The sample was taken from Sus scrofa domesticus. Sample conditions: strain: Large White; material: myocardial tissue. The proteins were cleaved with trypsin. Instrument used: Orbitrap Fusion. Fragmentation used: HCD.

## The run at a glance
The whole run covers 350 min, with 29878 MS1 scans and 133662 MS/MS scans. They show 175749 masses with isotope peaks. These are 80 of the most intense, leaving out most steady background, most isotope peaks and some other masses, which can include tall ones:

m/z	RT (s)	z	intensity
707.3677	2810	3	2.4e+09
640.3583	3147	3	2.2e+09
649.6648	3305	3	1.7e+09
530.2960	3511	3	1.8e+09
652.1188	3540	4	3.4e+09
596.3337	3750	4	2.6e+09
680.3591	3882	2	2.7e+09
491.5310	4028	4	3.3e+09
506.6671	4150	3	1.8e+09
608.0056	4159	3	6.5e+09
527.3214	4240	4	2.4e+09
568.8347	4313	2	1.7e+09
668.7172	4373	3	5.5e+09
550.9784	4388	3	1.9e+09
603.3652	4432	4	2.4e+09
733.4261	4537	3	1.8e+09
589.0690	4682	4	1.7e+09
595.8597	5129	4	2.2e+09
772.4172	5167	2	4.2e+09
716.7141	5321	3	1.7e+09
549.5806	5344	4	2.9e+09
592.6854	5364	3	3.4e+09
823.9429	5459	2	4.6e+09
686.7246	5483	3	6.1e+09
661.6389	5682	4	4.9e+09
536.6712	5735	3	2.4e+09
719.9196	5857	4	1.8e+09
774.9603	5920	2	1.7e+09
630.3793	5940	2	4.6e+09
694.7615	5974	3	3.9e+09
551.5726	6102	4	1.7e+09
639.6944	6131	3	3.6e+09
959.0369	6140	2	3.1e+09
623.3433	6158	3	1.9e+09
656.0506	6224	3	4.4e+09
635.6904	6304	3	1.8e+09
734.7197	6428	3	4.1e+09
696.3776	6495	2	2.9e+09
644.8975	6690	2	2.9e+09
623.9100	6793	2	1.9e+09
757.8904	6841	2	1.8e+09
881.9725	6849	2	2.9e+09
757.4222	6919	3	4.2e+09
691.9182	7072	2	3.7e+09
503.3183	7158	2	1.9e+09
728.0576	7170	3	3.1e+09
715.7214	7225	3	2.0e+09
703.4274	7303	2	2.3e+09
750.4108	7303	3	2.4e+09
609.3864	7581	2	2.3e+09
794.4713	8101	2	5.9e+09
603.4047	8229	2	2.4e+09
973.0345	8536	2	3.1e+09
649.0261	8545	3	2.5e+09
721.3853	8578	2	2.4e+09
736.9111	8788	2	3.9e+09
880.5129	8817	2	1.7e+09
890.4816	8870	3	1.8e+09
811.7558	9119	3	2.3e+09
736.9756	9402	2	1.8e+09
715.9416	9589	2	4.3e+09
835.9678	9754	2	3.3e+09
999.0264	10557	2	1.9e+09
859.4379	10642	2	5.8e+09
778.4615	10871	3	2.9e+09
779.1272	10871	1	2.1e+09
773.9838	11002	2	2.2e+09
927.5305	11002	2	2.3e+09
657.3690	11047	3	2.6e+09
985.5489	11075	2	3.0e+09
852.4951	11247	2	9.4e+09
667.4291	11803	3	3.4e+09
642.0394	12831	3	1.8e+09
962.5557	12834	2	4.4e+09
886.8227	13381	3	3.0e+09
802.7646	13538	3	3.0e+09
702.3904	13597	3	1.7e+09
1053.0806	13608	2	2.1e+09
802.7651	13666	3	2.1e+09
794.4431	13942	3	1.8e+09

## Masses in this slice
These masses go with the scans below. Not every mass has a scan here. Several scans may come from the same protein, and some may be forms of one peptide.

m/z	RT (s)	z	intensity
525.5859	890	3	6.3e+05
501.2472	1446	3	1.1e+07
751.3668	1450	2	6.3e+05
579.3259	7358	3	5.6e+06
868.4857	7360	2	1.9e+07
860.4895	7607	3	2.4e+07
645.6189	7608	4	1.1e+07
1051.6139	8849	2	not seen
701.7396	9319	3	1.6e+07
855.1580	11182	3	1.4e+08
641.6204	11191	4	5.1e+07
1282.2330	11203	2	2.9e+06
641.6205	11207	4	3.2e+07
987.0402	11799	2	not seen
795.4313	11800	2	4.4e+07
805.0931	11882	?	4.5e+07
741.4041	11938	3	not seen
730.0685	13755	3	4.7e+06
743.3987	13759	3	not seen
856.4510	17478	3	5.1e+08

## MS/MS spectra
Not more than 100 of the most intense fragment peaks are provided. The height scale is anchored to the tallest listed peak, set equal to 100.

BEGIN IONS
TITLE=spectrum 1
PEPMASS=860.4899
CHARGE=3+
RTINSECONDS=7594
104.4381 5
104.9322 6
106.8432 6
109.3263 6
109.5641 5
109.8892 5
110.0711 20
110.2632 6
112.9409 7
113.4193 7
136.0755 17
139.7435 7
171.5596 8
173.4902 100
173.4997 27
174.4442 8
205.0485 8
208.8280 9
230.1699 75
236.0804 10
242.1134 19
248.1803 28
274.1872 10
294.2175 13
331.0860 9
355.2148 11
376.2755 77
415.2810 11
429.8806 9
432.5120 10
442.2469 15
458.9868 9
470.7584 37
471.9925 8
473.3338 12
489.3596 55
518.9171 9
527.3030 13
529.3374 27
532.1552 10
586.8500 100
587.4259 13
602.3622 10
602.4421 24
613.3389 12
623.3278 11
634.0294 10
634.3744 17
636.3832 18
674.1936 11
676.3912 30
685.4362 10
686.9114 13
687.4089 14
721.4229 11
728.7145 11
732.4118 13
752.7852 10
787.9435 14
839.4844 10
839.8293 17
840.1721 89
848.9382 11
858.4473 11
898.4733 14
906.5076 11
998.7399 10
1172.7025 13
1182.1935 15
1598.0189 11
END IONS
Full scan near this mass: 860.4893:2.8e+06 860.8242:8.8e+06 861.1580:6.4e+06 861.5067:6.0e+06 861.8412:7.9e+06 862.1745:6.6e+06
Ranked matches:
  (tmt)-K(tmt)LELDDVTSNM(ox)EQIIK(tmt) - confident, 99%
From: Myosin-7 (MYH7, P79293)
What each peak is:
376.2755	y1
489.3596	y2
602.4421	y3
587.4259	b1
294.2175	b1++
415.2810	b3++
529.3374	b5++
1172.7025	b6
586.8500	b6++
636.3832	b7++
686.9114	b8++
721.4229	b9-H2O++
230.1699	cleaved tag
687.4089	b8++ M+1

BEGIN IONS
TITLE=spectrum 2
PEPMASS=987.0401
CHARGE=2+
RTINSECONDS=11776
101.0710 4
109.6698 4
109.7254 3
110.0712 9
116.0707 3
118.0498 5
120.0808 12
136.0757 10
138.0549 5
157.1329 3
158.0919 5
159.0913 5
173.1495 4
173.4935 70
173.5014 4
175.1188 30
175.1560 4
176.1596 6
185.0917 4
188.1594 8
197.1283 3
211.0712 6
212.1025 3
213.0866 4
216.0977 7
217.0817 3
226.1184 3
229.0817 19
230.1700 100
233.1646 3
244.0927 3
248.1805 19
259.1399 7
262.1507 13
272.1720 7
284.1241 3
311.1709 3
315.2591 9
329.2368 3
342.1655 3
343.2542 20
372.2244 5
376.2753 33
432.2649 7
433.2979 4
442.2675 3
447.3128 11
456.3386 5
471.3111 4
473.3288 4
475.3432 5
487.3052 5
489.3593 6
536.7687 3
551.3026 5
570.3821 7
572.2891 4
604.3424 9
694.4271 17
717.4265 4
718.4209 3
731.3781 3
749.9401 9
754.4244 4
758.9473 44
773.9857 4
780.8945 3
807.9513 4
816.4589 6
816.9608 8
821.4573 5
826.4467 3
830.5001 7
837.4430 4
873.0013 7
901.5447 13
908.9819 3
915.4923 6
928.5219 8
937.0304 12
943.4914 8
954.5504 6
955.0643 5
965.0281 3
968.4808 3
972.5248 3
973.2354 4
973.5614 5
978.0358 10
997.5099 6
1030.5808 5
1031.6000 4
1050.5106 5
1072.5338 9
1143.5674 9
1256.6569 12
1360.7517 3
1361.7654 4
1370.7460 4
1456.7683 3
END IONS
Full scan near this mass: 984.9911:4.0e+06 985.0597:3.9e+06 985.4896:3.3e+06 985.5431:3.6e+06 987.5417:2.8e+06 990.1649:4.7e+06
Ranked matches:
  (tmt)-QLDEK(succ)EALISQLTR - fairly confident, 85%
  something else - doubtful, 15%
From: Myosin-7 (MYH7, P79293)
What each peak is:
175.1188	y1
604.3424	y5
717.4265	y6
830.5001	y7
901.5447	y8
1030.5808	y9
471.3111	b2
943.4914	b5
1072.5338	b6
1143.5674	b7
572.2891	b7++
1256.6569	b8
1456.7683	b10
158.0919	y1-NH3
259.1399	y2-NH3
372.2244	y3-NH3
442.2675	y8-H2O++
915.4923	a5
978.0358	precursor-H2O++
101.0710	Imm-Q
230.1700	cleaved tag

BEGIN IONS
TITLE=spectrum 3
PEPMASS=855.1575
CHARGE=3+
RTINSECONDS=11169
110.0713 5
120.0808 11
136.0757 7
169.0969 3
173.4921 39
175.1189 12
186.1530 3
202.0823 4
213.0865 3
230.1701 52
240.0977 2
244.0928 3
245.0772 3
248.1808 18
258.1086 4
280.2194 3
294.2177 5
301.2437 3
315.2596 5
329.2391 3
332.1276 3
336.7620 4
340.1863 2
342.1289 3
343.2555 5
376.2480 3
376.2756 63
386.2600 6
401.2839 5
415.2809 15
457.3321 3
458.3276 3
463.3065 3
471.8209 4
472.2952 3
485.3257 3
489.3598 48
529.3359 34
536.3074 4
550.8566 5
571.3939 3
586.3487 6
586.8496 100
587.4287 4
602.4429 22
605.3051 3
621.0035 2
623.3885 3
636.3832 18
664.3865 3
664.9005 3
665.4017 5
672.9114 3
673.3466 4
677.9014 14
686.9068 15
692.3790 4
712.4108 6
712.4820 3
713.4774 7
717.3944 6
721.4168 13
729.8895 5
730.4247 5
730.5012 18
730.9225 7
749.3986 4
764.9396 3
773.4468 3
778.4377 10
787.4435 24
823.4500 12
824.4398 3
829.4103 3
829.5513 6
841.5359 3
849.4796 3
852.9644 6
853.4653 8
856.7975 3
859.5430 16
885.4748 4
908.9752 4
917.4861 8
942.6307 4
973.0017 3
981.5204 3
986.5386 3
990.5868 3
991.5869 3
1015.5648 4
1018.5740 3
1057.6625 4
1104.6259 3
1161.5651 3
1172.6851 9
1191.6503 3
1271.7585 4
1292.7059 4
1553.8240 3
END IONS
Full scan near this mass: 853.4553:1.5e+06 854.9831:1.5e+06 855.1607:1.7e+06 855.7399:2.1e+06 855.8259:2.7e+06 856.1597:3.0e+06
Compared with scan 1, the neutral mass is about 16.00 Da lighter. The peaks in common include scan 1's b5++, b6, b6++, b7++, b8++, y1, y2 and y3.
Ranked matches:
  (tmt)-K(tmt)LELDDVTSNMEQIIK(tmt) - confident, 99%
From: Myosin-7 (MYH7, P79293)
What each peak is:
376.2756	y1
489.3598	y2
602.4429	y3
730.5012	y4
859.5430	y5
990.5868	y6
1104.6259	y7
1191.6503	y8
1292.7059	y9
587.4287	b1
294.2177	b1++
829.5513	b3
415.2809	b3++
942.6307	b4
471.8209	b4++
1057.6625	b5
529.3359	b5++
1172.6851	b6
586.8496	b6++
1271.7585	b7
636.3832	b7++
686.9068	b8++
730.4247	b9++
787.4435	b10++
852.9644	b11++
917.4861	b12++
981.5204	b13++
713.4774	y4-NH3
841.5359	y5-H2O
463.3065	b4-NH3++
677.9014	b8-H2O++
721.4168	b9-H2O++
778.4377	b10-H2O++
908.9752	b12-NH3++
973.0017	b13-NH3++
849.4796	precursor-NH3+++
202.0823	internal SN
240.0977	internal EQ-H2O
258.1086	internal EQ
230.1701	cleaved tag
730.9225	b9++ M+1
853.4653	b11++ M+1
991.5869	y6 M+1

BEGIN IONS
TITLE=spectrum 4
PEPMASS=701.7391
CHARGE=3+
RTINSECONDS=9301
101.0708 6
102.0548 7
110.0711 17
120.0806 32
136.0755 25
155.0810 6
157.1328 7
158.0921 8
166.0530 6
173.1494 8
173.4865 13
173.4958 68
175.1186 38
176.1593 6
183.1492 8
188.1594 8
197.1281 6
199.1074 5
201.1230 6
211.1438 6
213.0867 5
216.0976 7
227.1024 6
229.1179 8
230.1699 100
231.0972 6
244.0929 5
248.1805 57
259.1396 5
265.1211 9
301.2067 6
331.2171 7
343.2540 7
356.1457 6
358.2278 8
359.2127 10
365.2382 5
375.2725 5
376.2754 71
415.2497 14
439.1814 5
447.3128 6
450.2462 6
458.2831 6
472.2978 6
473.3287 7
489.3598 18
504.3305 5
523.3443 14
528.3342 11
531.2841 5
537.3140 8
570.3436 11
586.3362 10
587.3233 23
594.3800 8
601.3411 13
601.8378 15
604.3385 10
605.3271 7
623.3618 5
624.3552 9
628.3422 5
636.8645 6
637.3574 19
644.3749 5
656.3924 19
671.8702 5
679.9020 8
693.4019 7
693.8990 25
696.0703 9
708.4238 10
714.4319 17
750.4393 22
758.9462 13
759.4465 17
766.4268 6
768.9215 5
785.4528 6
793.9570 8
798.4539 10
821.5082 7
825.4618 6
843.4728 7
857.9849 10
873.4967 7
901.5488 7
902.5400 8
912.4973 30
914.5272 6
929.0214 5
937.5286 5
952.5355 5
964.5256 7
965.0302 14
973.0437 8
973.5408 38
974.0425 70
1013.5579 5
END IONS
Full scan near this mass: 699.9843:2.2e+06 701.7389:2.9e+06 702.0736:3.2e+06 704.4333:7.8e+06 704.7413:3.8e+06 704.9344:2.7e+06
Compared with scan 2, the neutral mass is about 130.13 Da heavier. Shared peaks include scan 2's y1, y5 and y8. Moved by the same mass, divided by the ion's charge: that scan's b7++ to 637.3574.
Ranked matches:
  (tmt)-Q(deam)LDEK(tmt)EALISQLTR - fairly confident, 90%
From: Myosin-7 (MYH7, P79293)
What each peak is:
175.1186	y1
604.3385	y5
901.5488	y8
758.9462	y11++
359.2127	b1
472.2978	b2
587.3233	b3
537.3140	b5++
601.8378	b6++
637.3574	b7++
693.8990	b8++
750.4393	b9++
793.9570	b10++
857.9849	b11++
914.5272	b12++
158.0921	y1-NH3
259.1396	y2-NH3
586.3362	y5-H2O
1013.5579	y9-NH3
331.2171	a1
696.0703	precursor-NH3+++
101.0708	Imm-Q
102.0548	Imm-E
230.1699	cleaved tag
759.4465	y11++ M+1

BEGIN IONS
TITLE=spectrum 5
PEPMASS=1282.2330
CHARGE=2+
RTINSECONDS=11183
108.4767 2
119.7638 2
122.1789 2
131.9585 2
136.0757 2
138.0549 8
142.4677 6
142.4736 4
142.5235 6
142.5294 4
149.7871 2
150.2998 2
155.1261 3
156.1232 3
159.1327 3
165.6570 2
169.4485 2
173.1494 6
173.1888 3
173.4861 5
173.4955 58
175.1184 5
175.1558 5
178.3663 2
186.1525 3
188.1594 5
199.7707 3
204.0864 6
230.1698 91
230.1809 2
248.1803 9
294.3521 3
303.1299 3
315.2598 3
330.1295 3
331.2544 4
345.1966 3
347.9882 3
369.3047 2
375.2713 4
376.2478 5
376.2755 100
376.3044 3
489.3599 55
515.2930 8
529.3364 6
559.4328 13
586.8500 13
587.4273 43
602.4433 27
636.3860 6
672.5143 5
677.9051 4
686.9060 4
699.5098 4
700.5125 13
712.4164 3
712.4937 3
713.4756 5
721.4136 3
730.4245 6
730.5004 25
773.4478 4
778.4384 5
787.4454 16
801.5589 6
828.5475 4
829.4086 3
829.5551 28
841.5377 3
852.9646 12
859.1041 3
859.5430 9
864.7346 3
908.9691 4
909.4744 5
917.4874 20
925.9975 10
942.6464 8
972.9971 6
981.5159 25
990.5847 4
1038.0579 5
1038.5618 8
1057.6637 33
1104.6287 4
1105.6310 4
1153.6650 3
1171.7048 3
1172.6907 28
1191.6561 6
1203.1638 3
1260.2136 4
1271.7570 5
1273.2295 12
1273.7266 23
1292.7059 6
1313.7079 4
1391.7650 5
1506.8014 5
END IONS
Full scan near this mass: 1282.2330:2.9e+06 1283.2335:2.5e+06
Same neutral mass as scan 3, at another charge and at about the same time. The peaks in common include that scan's y2, y3, y4, y5, y6, y7, y8 and y9.
Ranked matches:
  (tmt)-K(tmt)LELDDVTSNMEQIIK(tmt) - confident, 99%
From: Myosin-7 (MYH7, P79293)
What each peak is:
376.2755	y1
489.3599	y2
602.4433	y3
730.5004	y4
859.5430	y5
990.5847	y6
1104.6287	y7
1191.6561	y8
1292.7059	y9
1391.7650	y10
1506.8014	y11
587.4273	b1
700.5125	b2
829.5551	b3
942.6464	b4
1057.6637	b5
1172.6907	b6
1271.7570	b7
686.9060	b8++
730.4245	b9++
787.4454	b10++
852.9646	b11++
917.4874	b12++
981.5159	b13++
1038.0579	b14++
712.4937	y4-H2O
713.4756	y4-NH3
841.5377	y5-H2O
677.9051	b8-H2O++
721.4136	b9-H2O++
778.4384	b10-H2O++
908.9691	b12-NH3++
972.9971	b13-NH3++
559.4328	a1
672.5143	a2
801.5589	a3
1273.2295	precursor-H2O++
1273.7266	precursor-NH3++
303.1299	internal TSN
330.1295	internal DDV
230.1698	cleaved tag
909.4744	b12-NH3++ M+1
1038.5618	b14++ M+1
1105.6310	y7 M+1

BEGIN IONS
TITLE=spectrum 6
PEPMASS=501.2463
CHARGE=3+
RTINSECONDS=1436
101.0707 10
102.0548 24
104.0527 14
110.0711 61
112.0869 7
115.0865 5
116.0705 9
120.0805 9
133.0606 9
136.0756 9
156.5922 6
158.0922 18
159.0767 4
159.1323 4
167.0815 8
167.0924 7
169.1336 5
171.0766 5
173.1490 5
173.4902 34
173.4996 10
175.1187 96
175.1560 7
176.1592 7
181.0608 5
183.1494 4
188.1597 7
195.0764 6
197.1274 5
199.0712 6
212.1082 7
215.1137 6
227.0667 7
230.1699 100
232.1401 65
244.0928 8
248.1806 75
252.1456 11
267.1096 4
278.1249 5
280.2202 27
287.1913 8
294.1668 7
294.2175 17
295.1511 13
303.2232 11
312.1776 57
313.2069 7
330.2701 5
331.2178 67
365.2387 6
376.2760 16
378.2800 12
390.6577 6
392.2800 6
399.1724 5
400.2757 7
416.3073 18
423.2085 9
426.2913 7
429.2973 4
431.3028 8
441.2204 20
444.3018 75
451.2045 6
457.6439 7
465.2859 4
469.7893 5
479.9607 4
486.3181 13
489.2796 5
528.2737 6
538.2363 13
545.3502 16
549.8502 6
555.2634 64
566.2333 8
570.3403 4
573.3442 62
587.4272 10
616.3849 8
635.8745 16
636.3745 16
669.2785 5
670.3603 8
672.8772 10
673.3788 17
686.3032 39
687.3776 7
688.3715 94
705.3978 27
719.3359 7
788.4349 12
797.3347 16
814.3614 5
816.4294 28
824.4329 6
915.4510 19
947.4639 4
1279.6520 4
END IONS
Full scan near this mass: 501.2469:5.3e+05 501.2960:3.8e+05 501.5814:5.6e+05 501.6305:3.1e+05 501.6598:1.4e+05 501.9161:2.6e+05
Ranked matches:
  (tmt)-TLEDQMNEHR - confident, 99%
From: Myosin-7 (MYH7, P79293)
What each peak is:
175.1187	y1
312.1776	y2
156.5922	y2++
441.2204	y3
555.2634	y4
686.3032	y5
814.3614	y6
331.2178	b1
444.3018	b2
573.3442	b3
688.3715	b4
816.4294	b5
947.4639	b6
158.0922	y1-NH3
294.1668	y2-H2O
295.1511	y2-NH3
423.2085	y3-H2O
212.1082	y3-H2O++
538.2363	y4-NH3
669.2785	y5-NH3
797.3347	y6-NH3
399.1724	y6-NH3++
426.2913	b2-H2O
670.3603	b4-H2O
303.2232	a1
416.3073	a2
545.3502	a3
788.4349	a5
244.0928	internal DQ
267.1096	internal EH
101.0707	Imm-Q
102.0548	Imm-E
104.0527	Imm-M
110.0711	Imm-H
112.0869	Imm-R-NH3
230.1699	cleaved tag

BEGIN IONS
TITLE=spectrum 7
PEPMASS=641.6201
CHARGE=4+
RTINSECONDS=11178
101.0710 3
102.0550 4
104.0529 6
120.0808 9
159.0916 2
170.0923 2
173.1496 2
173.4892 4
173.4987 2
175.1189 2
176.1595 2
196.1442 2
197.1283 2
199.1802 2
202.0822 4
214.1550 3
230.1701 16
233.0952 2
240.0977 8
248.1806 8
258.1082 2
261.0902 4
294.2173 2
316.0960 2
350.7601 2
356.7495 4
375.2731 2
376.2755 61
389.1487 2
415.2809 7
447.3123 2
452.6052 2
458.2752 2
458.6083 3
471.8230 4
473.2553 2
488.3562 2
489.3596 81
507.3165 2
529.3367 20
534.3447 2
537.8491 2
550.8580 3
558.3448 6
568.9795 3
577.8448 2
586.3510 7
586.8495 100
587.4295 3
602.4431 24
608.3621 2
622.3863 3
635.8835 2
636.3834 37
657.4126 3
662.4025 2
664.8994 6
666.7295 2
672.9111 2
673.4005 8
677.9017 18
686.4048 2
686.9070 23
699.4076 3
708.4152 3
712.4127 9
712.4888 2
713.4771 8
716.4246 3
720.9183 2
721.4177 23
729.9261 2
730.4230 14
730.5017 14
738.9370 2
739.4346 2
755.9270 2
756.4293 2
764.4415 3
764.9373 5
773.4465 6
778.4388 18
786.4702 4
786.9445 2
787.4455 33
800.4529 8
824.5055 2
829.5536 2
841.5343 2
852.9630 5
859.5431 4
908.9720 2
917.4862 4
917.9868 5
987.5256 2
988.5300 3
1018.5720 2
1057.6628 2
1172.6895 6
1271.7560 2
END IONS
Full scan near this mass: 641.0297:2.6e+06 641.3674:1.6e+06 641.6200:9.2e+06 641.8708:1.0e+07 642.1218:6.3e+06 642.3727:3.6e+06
Same neutral mass as scan 5, in a different charge state and at about the same time. Recurring here: that scan's b10++, b11++, b12++, y1, y2, y3, y4 and y5.
Ranked matches:
  (tmt)-K(tmt)LELDDVTSNMEQIIK(tmt) - confident, 99%
From: Myosin-7 (MYH7, P79293)
What each peak is:
376.2755	y1
489.3596	y2
602.4431	y3
730.5017	y4
859.5431	y5
587.4295	b1
294.2173	b1++
350.7601	b2++
829.5536	b3
415.2809	b3++
471.8230	b4++
1057.6628	b5
529.3367	b5++
1172.6895	b6
586.8495	b6++
1271.7560	b7
636.3834	b7++
686.9070	b8++
730.4230	b9++
787.4455	b10++
852.9630	b11++
917.4862	b12++
712.4888	y4-H2O
713.4771	y4-NH3
841.5343	y5-H2O
577.8448	b6-H2O++
677.9017	b8-H2O++
721.4177	b9-H2O++
778.4388	b10-H2O++
908.9720	b12-NH3++
202.0822	internal SN
233.0952	internal ME-CO
240.0977	internal EQ-H2O
258.1082	internal EQ
261.0902	internal ME
389.1487	internal MEQ
101.0710	Imm-Q
102.0550	Imm-E
104.0529	Imm-M
230.1701	cleaved tag
917.9868	b12++ M+1

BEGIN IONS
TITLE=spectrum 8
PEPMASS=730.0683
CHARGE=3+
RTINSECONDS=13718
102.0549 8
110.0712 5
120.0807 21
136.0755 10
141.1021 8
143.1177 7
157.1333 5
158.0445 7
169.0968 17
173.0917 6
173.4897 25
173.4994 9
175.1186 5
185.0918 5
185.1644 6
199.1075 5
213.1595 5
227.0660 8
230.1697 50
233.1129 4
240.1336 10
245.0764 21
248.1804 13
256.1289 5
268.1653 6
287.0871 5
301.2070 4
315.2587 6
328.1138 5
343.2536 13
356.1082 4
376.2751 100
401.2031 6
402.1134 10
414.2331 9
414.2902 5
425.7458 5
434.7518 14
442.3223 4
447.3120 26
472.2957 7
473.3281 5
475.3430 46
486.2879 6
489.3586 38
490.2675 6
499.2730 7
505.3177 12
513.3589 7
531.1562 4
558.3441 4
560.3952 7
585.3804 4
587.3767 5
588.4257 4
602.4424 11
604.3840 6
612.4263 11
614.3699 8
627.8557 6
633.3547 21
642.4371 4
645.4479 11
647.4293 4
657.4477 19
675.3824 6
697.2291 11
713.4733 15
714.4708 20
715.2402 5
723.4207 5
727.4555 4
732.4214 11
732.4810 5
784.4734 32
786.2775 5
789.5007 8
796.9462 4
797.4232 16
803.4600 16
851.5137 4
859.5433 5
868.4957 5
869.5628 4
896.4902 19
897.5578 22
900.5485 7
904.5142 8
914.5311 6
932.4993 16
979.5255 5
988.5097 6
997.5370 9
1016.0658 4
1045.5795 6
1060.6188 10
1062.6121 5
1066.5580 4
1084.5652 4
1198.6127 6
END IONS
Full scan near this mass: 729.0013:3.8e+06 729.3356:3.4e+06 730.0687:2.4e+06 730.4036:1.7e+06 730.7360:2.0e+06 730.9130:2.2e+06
Ranked matches:
  (tmt)-LELD(-h2o)DVTSNMEQIIK(tmt) - tentative, 45%
  (tmt)-LELDD(-h2o)VTSNMEQIIK(tmt) - tentative, 45%
The peaks do not settle the modification site.
From: Myosin-7 (MYH7, P79293)
What each peak is (best match):
376.2751	y1
489.3586	y2
602.4424	y3
859.5433	y5
343.2536	b1
472.2957	b2
585.3804	b3
797.4232	b5
896.4902	b6
997.5370	b7
1084.5652	b8
1198.6127	b9
713.4733	y4-NH3
979.5255	b7-H2O
1066.5580	b8-H2O
315.2587	a1
868.4957	a6
102.0549	Imm-E
230.1697	cleaved tag

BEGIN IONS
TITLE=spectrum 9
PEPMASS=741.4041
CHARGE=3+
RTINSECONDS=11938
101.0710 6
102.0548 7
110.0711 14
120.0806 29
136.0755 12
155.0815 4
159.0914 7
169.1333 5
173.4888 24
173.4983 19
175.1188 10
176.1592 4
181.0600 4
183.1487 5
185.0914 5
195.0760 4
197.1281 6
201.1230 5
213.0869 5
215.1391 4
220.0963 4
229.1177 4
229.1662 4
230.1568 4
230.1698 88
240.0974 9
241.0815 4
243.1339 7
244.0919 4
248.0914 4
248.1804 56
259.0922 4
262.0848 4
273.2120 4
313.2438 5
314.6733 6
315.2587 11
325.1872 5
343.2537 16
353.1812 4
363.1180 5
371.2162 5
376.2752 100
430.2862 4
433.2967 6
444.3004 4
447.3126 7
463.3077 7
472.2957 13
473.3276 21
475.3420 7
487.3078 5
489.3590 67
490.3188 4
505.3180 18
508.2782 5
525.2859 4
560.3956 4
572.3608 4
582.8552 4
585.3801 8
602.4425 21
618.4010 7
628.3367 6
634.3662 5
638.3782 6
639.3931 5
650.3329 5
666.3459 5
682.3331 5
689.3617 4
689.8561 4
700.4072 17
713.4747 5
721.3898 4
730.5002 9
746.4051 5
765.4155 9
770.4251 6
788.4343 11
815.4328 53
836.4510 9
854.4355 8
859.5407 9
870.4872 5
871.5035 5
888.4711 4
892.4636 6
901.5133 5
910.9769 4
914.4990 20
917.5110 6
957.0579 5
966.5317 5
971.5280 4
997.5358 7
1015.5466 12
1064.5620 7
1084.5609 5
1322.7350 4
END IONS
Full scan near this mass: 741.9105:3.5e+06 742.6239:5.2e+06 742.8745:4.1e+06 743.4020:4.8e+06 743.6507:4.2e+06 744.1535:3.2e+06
Compared with scan 1, this peptide measures about 357.26 Da lighter. The peaks in common include that scan's y1, y2 and y3. Shifted by that mass: that scan's b6 to 815.4328 (b5 here).
Ranked matches:
  (tmt)-LELDDVTSNM(ox)EQIIK(tmt) - confident, 99%
From: Myosin-7 (MYH7, P79293)
What each peak is:
376.2752	y1
489.3590	y2
602.4425	y3
730.5002	y4
859.5407	y5
343.2537	b1
472.2957	b2
585.3801	b3
700.4072	b4
815.4328	b5
914.4990	b6
1015.5466	b7
713.4747	y4-NH3
997.5358	b7-H2O
1084.5609	b8-H2O
315.2587	a1
444.3004	a2
101.0710	Imm-Q
102.0548	Imm-E
230.1698	cleaved tag

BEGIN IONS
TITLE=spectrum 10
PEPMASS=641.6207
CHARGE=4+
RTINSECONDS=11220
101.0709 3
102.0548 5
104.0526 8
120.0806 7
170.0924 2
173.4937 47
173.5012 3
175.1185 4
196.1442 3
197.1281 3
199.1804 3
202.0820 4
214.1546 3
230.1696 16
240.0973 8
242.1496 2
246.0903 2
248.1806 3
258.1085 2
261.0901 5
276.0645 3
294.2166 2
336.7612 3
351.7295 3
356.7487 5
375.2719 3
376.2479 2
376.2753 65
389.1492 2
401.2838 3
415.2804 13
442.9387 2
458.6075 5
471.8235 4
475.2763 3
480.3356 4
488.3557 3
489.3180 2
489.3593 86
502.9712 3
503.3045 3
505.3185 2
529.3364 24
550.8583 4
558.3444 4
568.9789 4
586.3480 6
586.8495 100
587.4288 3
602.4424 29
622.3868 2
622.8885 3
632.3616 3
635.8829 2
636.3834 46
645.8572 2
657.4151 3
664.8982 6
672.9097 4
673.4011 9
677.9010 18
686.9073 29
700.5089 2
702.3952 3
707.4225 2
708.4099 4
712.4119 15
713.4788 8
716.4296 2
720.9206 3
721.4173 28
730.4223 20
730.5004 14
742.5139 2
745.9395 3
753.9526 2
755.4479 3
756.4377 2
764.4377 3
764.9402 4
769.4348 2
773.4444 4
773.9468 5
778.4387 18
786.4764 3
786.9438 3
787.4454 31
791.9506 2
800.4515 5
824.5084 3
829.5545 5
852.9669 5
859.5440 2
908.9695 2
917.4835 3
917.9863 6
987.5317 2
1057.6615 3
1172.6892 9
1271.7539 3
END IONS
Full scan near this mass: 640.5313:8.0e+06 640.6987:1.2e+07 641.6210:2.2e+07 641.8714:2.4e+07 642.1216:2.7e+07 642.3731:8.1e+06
Same neutral mass as scan 5, at another charge. Shared peaks include scan 5's b10++, b11++, b12++, y1, y2, y3, y4 and y5.
Ranked matches:
  (tmt)-K(tmt)LELDDVTSNMEQIIK(tmt) - confident, 99%
From: Myosin-7 (MYH7, P79293)
What each peak is:
376.2753	y1
489.3593	y2
602.4424	y3
730.5004	y4
859.5440	y5
587.4288	b1
294.2166	b1++
700.5089	b2
829.5545	b3
415.2804	b3++
471.8235	b4++
1057.6615	b5
529.3364	b5++
1172.6892	b6
586.8495	b6++
1271.7539	b7
636.3834	b7++
686.9073	b8++
730.4223	b9++
787.4454	b10++
852.9669	b11++
917.4835	b12++
713.4788	y4-NH3
677.9010	b8-H2O++
721.4173	b9-H2O++
778.4387	b10-H2O++
908.9695	b12-NH3++
202.0820	internal SN
214.1546	internal QI-CO
240.0973	internal EQ-H2O
242.1496	internal QI
246.0903	internal NM
258.1085	internal EQ
261.0901	internal ME
389.1492	internal MEQ
101.0709	Imm-Q
102.0548	Imm-E
104.0526	Imm-M
230.1696	cleaved tag
917.9863	b12++ M+1

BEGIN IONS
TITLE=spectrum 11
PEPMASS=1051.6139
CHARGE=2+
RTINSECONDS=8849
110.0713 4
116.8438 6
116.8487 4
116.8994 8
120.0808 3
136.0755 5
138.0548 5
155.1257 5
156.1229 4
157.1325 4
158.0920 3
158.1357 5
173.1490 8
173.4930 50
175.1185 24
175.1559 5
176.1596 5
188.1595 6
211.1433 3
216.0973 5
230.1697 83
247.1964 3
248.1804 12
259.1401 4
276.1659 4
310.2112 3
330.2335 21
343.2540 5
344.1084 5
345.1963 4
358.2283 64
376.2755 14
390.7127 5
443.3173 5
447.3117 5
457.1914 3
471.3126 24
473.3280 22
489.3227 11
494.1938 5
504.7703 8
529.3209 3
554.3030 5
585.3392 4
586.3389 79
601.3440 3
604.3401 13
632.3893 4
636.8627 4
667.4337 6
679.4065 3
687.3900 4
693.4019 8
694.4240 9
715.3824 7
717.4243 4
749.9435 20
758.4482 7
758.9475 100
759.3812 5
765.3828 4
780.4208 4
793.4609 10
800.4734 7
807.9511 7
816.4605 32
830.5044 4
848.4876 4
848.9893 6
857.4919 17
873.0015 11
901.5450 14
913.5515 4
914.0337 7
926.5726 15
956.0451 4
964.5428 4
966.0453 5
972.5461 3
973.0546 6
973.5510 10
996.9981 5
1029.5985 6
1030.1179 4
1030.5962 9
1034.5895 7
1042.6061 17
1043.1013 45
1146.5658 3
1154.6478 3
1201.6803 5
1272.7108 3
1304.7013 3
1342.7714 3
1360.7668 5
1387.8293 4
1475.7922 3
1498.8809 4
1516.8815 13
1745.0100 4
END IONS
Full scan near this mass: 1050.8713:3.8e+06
Compared with scan 4, this peptide measures about 0.98 Da lighter. Shared peaks include that scan's y1, y5, y8 and y11++. Shifted by that mass, divided by the ion's charge: scan 4's b1 to 358.2283, b2 to 471.3126, b3 to 586.3389, b7++ to 636.8627, b8++ to 693.4019.
Ranked matches:
  (tmt)-QLDEK(tmt)EALISQLTR - confident, 99%
From: Myosin-7 (MYH7, P79293)
What each peak is:
175.1185	y1
276.1659	y2
604.3401	y5
717.4243	y6
830.5044	y7
901.5450	y8
1030.5962	y9
694.4240	y10++
1516.8815	y11
758.9475	y11++
816.4605	y12++
1745.0100	y13
873.0015	y13++
358.2283	b1
471.3126	b2
586.3389	b3
715.3824	b4
1201.6803	b6
1272.7108	b7
636.8627	b7++
693.4019	b8++
1498.8809	b9
749.9435	b9++
793.4609	b10++
857.4919	b11++
914.0337	b12++
158.0920	y1-NH3
259.1401	y2-NH3
807.9511	y12-NH3++
848.4876	b11-H2O++
956.0451	b13-NH3++
330.2335	a1
443.3173	a2
687.3900	a4
1042.6061	precursor-H2O++
1043.1013	precursor-NH3++
216.0973	internal SQ
230.1697	cleaved tag
848.9893	b11-H2O++ M+1

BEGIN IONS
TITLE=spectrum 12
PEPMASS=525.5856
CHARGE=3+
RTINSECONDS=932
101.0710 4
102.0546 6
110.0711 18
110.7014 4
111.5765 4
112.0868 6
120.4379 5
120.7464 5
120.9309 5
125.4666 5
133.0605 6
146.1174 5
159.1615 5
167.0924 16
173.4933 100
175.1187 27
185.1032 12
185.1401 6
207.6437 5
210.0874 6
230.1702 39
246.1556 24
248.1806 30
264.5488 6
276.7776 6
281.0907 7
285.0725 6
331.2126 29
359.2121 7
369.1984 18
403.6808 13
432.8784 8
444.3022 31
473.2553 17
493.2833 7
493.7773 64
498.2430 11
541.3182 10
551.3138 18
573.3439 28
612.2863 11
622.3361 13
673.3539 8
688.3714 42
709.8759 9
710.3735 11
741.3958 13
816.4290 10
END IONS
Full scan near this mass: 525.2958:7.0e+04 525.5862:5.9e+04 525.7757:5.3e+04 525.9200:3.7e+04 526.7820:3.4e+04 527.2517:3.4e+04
Relative to scan 6, the neutral mass is about 73.02 Da heavier. The peaks in common include that scan's b2, b3, b4, b5 and y1.
Ranked matches:
  (tmt)-TLEDQM(ox)NEH(cam)R - fairly confident, 90%
From: Myosin-7 (MYH7, P79293)
What each peak is:
175.1187	y1
369.1984	y2
185.1032	y2++
498.2430	y3
612.2863	y4
444.3022	b2
573.3439	b3
688.3714	b4
816.4290	b5
101.0710	Imm-Q
102.0546	Imm-E
110.0711	Imm-H
112.0868	Imm-R-NH3
230.1702	cleaved tag

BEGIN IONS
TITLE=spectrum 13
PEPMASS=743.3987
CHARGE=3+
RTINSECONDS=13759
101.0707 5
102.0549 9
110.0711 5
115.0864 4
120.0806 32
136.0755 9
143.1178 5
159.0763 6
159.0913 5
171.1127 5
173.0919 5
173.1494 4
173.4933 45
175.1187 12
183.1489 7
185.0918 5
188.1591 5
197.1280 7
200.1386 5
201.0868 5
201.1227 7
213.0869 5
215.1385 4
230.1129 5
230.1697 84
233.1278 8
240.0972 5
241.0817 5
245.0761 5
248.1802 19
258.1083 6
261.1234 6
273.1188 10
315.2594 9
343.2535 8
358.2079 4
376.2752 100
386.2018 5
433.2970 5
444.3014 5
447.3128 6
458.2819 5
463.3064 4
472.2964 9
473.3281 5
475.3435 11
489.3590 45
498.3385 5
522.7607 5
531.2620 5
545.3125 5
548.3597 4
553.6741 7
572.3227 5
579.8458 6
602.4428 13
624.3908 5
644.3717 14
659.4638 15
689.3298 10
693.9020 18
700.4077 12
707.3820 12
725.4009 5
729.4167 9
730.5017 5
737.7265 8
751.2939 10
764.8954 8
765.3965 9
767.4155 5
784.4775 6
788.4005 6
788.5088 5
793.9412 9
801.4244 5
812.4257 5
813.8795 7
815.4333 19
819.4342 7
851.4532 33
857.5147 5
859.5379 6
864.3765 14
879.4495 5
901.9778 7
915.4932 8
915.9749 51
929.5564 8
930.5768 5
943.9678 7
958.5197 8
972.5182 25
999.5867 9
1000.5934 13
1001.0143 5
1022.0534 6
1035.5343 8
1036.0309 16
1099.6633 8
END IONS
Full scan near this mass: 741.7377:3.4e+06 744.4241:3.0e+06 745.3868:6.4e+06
Compared with scan 9, this peptide measures about 5.98 Da heavier. Shared peaks include scan 9's b1, b2, b4, b5, y1, y2, y3 and y4.
Ranked matches:
  (tmt)-LELDDVTSNMEQIIK(tmt) and a sodium ion in place of a proton (+21.982 Da), position not fixed by the fragments - fairly confident, 90%
From: Myosin-7 (MYH7, P79293)
What each peak is:
376.2752	y1
489.3590	y2
602.4428	y3
730.5017	y4
707.3820	y10++
764.8954	y11++
343.2535	b1
472.2964	b2
700.4077	b4
815.4333	b5
315.2594	a1
444.3014	a2
737.7265	precursor-NH3+++
101.0707	Imm-Q
102.0549	Imm-E
230.1697	cleaved tag
765.3965	y11++ M+1

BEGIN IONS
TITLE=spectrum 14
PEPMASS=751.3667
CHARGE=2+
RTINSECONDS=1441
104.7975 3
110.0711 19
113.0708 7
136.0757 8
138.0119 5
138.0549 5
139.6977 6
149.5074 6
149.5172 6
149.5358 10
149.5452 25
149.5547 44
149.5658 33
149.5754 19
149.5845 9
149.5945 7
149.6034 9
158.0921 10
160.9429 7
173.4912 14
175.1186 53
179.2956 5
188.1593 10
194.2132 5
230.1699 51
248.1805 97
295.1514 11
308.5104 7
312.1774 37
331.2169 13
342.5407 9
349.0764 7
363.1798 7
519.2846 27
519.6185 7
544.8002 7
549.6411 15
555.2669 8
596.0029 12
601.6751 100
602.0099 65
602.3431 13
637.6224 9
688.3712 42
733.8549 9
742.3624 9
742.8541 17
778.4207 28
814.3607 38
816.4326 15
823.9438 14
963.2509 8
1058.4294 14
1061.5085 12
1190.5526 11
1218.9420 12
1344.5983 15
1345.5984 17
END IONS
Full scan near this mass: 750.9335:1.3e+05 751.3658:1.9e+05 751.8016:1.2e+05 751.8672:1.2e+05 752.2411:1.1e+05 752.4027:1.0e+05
The same neutral mass as scan 6, at another charge and at about the same time. Recurring here: scan 6's b1, b4, b5, y1, y2, y4 and y6.
Ranked matches:
  (tmt)-TLEDQMNEHR - confident, 99%
From: Myosin-7 (MYH7, P79293)
What each peak is:
175.1186	y1
312.1774	y2
555.2669	y4
814.3607	y6
1058.4294	y8
331.2169	b1
688.3712	b4
816.4326	b5
1061.5085	b7
1190.5526	b8
158.0921	y1-NH3
295.1514	y2-NH3
742.3624	precursor-H2O++
742.8541	precursor-NH3++
110.0711	Imm-H
230.1699	cleaved tag

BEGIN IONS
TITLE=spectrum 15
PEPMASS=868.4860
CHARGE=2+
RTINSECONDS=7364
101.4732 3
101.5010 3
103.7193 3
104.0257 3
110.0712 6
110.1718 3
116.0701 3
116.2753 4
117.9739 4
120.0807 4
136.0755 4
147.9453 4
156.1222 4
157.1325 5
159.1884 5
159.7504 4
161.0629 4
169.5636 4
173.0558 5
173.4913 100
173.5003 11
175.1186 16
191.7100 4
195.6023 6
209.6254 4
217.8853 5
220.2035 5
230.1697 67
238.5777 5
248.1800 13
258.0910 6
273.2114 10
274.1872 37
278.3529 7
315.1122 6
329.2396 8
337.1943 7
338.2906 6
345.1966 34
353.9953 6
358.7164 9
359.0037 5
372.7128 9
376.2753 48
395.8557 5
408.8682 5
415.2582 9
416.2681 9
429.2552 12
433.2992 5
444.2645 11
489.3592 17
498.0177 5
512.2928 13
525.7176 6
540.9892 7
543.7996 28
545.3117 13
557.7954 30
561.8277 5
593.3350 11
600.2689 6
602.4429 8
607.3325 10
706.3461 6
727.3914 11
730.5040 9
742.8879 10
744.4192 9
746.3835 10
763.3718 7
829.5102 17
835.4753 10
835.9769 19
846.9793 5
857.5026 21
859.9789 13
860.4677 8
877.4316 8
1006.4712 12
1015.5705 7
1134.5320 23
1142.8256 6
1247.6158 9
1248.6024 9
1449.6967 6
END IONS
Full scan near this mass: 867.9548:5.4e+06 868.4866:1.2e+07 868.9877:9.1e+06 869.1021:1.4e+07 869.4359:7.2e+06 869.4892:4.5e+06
Against scan 3, this peptide measures about 827.49 Da lighter. Shared peaks include that scan's y1, y2, y3 and y4. Shifted by that mass: scan 3's b6 to 345.1966 (b1 here), b7 to 444.2645 (b2 here).
Ranked matches:
  (tmt)-DVTSNMEQIIK(tmt) - confident, 99%
From: Myosin-7 (MYH7, P79293)
What each peak is:
376.2753	y1
489.3592	y2
602.4429	y3
730.5040	y4
345.1966	b1
444.2645	b2
545.3117	b3
746.3835	b5
877.4316	b6
1006.4712	b7
1134.5320	b8
1247.6158	b9
416.2681	a2
859.9789	precursor-NH3++
230.1697	cleaved tag

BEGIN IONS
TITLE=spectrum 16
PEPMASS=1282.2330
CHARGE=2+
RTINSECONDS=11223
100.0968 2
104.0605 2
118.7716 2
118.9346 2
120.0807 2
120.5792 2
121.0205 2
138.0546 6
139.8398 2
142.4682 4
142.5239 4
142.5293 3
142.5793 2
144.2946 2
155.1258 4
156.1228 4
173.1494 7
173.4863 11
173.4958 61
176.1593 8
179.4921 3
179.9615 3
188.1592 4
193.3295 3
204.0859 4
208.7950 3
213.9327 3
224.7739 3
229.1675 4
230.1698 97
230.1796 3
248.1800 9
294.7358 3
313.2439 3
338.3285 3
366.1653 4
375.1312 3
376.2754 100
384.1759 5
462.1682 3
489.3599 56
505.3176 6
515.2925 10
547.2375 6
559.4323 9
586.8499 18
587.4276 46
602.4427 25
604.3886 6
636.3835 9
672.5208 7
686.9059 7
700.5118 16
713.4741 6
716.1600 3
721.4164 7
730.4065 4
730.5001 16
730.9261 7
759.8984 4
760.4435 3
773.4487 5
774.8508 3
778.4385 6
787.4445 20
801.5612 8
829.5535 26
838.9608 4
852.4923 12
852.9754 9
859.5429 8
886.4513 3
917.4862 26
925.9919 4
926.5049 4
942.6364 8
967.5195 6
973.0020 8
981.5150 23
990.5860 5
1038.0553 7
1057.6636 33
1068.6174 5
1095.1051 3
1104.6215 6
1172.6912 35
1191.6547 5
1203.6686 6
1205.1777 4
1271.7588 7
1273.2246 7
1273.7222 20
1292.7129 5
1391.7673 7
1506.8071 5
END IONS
Same precursor as scan 5. The peaks in common include scan 5's y4, y5, y6, y7, y8, y9, y10 and y11.
Ranked matches:
  (tmt)-K(tmt)LELDDVTSNMEQIIK(tmt) - confident, 99%
From: Myosin-7 (MYH7, P79293)
What each peak is:
376.2754	y1
489.3599	y2
602.4427	y3
730.5001	y4
859.5429	y5
990.5860	y6
1104.6215	y7
1191.6547	y8
1292.7129	y9
1391.7673	y10
1506.8071	y11
587.4276	b1
700.5118	b2
829.5535	b3
942.6364	b4
1057.6636	b5
1172.6912	b6
1271.7588	b7
686.9059	b8++
787.4445	b10++
917.4862	b12++
981.5150	b13++
1038.0553	b14++
713.4741	y4-NH3
721.4164	b9-H2O++
778.4385	b10-H2O++
973.0020	b13-NH3++
559.4323	a1
672.5208	a2
801.5612	a3
1273.2246	precursor-H2O++
1273.7222	precursor-NH3++
375.1312	internal NME
462.1682	internal SNME
230.1698	cleaved tag

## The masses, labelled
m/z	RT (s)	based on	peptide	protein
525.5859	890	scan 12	(tmt)-TLEDQM(ox)NEH(cam)R	MYH7
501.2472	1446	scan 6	(tmt)-TLEDQMNEHR	MYH7
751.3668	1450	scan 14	(tmt)-TLEDQMNEHR	MYH7
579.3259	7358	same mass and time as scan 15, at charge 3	(tmt)-DVTSNMEQIIK(tmt)	MYH7
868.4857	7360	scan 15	(tmt)-DVTSNMEQIIK(tmt)	MYH7
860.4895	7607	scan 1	(tmt)-K(tmt)LELDDVTSNM(ox)EQIIK(tmt)	MYH7
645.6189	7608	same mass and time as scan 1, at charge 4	(tmt)-K(tmt)LELDDVTSNM(ox)EQIIK(tmt)	MYH7
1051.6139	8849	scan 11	(tmt)-QLDEK(tmt)EALISQLTR	MYH7
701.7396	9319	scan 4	(tmt)-Q(deam)LDEK(tmt)EALISQLTR	MYH7
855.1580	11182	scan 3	(tmt)-K(tmt)LELDDVTSNMEQIIK(tmt)	MYH7
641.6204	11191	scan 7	(tmt)-K(tmt)LELDDVTSNMEQIIK(tmt)	MYH7
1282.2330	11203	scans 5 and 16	(tmt)-K(tmt)LELDDVTSNMEQIIK(tmt)	MYH7
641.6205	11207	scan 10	(tmt)-K(tmt)LELDDVTSNMEQIIK(tmt)	MYH7
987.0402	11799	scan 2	(tmt)-QLDEK(succ)EALISQLTR	MYH7
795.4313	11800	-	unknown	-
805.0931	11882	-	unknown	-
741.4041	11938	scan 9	(tmt)-LELDDVTSNM(ox)EQIIK(tmt)	MYH7
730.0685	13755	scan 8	(tmt)-LELD(-h2o)DVTSNMEQIIK(tmt) (site uncertain)	MYH7
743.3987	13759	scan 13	(tmt)-LELDDVTSNMEQIIK(tmt) with a sodium ion in place of a proton (+21.982 Da); the site is not settled	MYH7
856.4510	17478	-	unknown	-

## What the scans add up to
- Scans 1, 2, 3, 4, 5, 6, 7, 8, 9, 10, 11, 12, 13, 14, 15 and 16: 5 peptides of Myosin-7 (MYH7, P79293). These scans cover residues 1225-1240, 1251-1260 and 1290-1303 of its 1935 residues.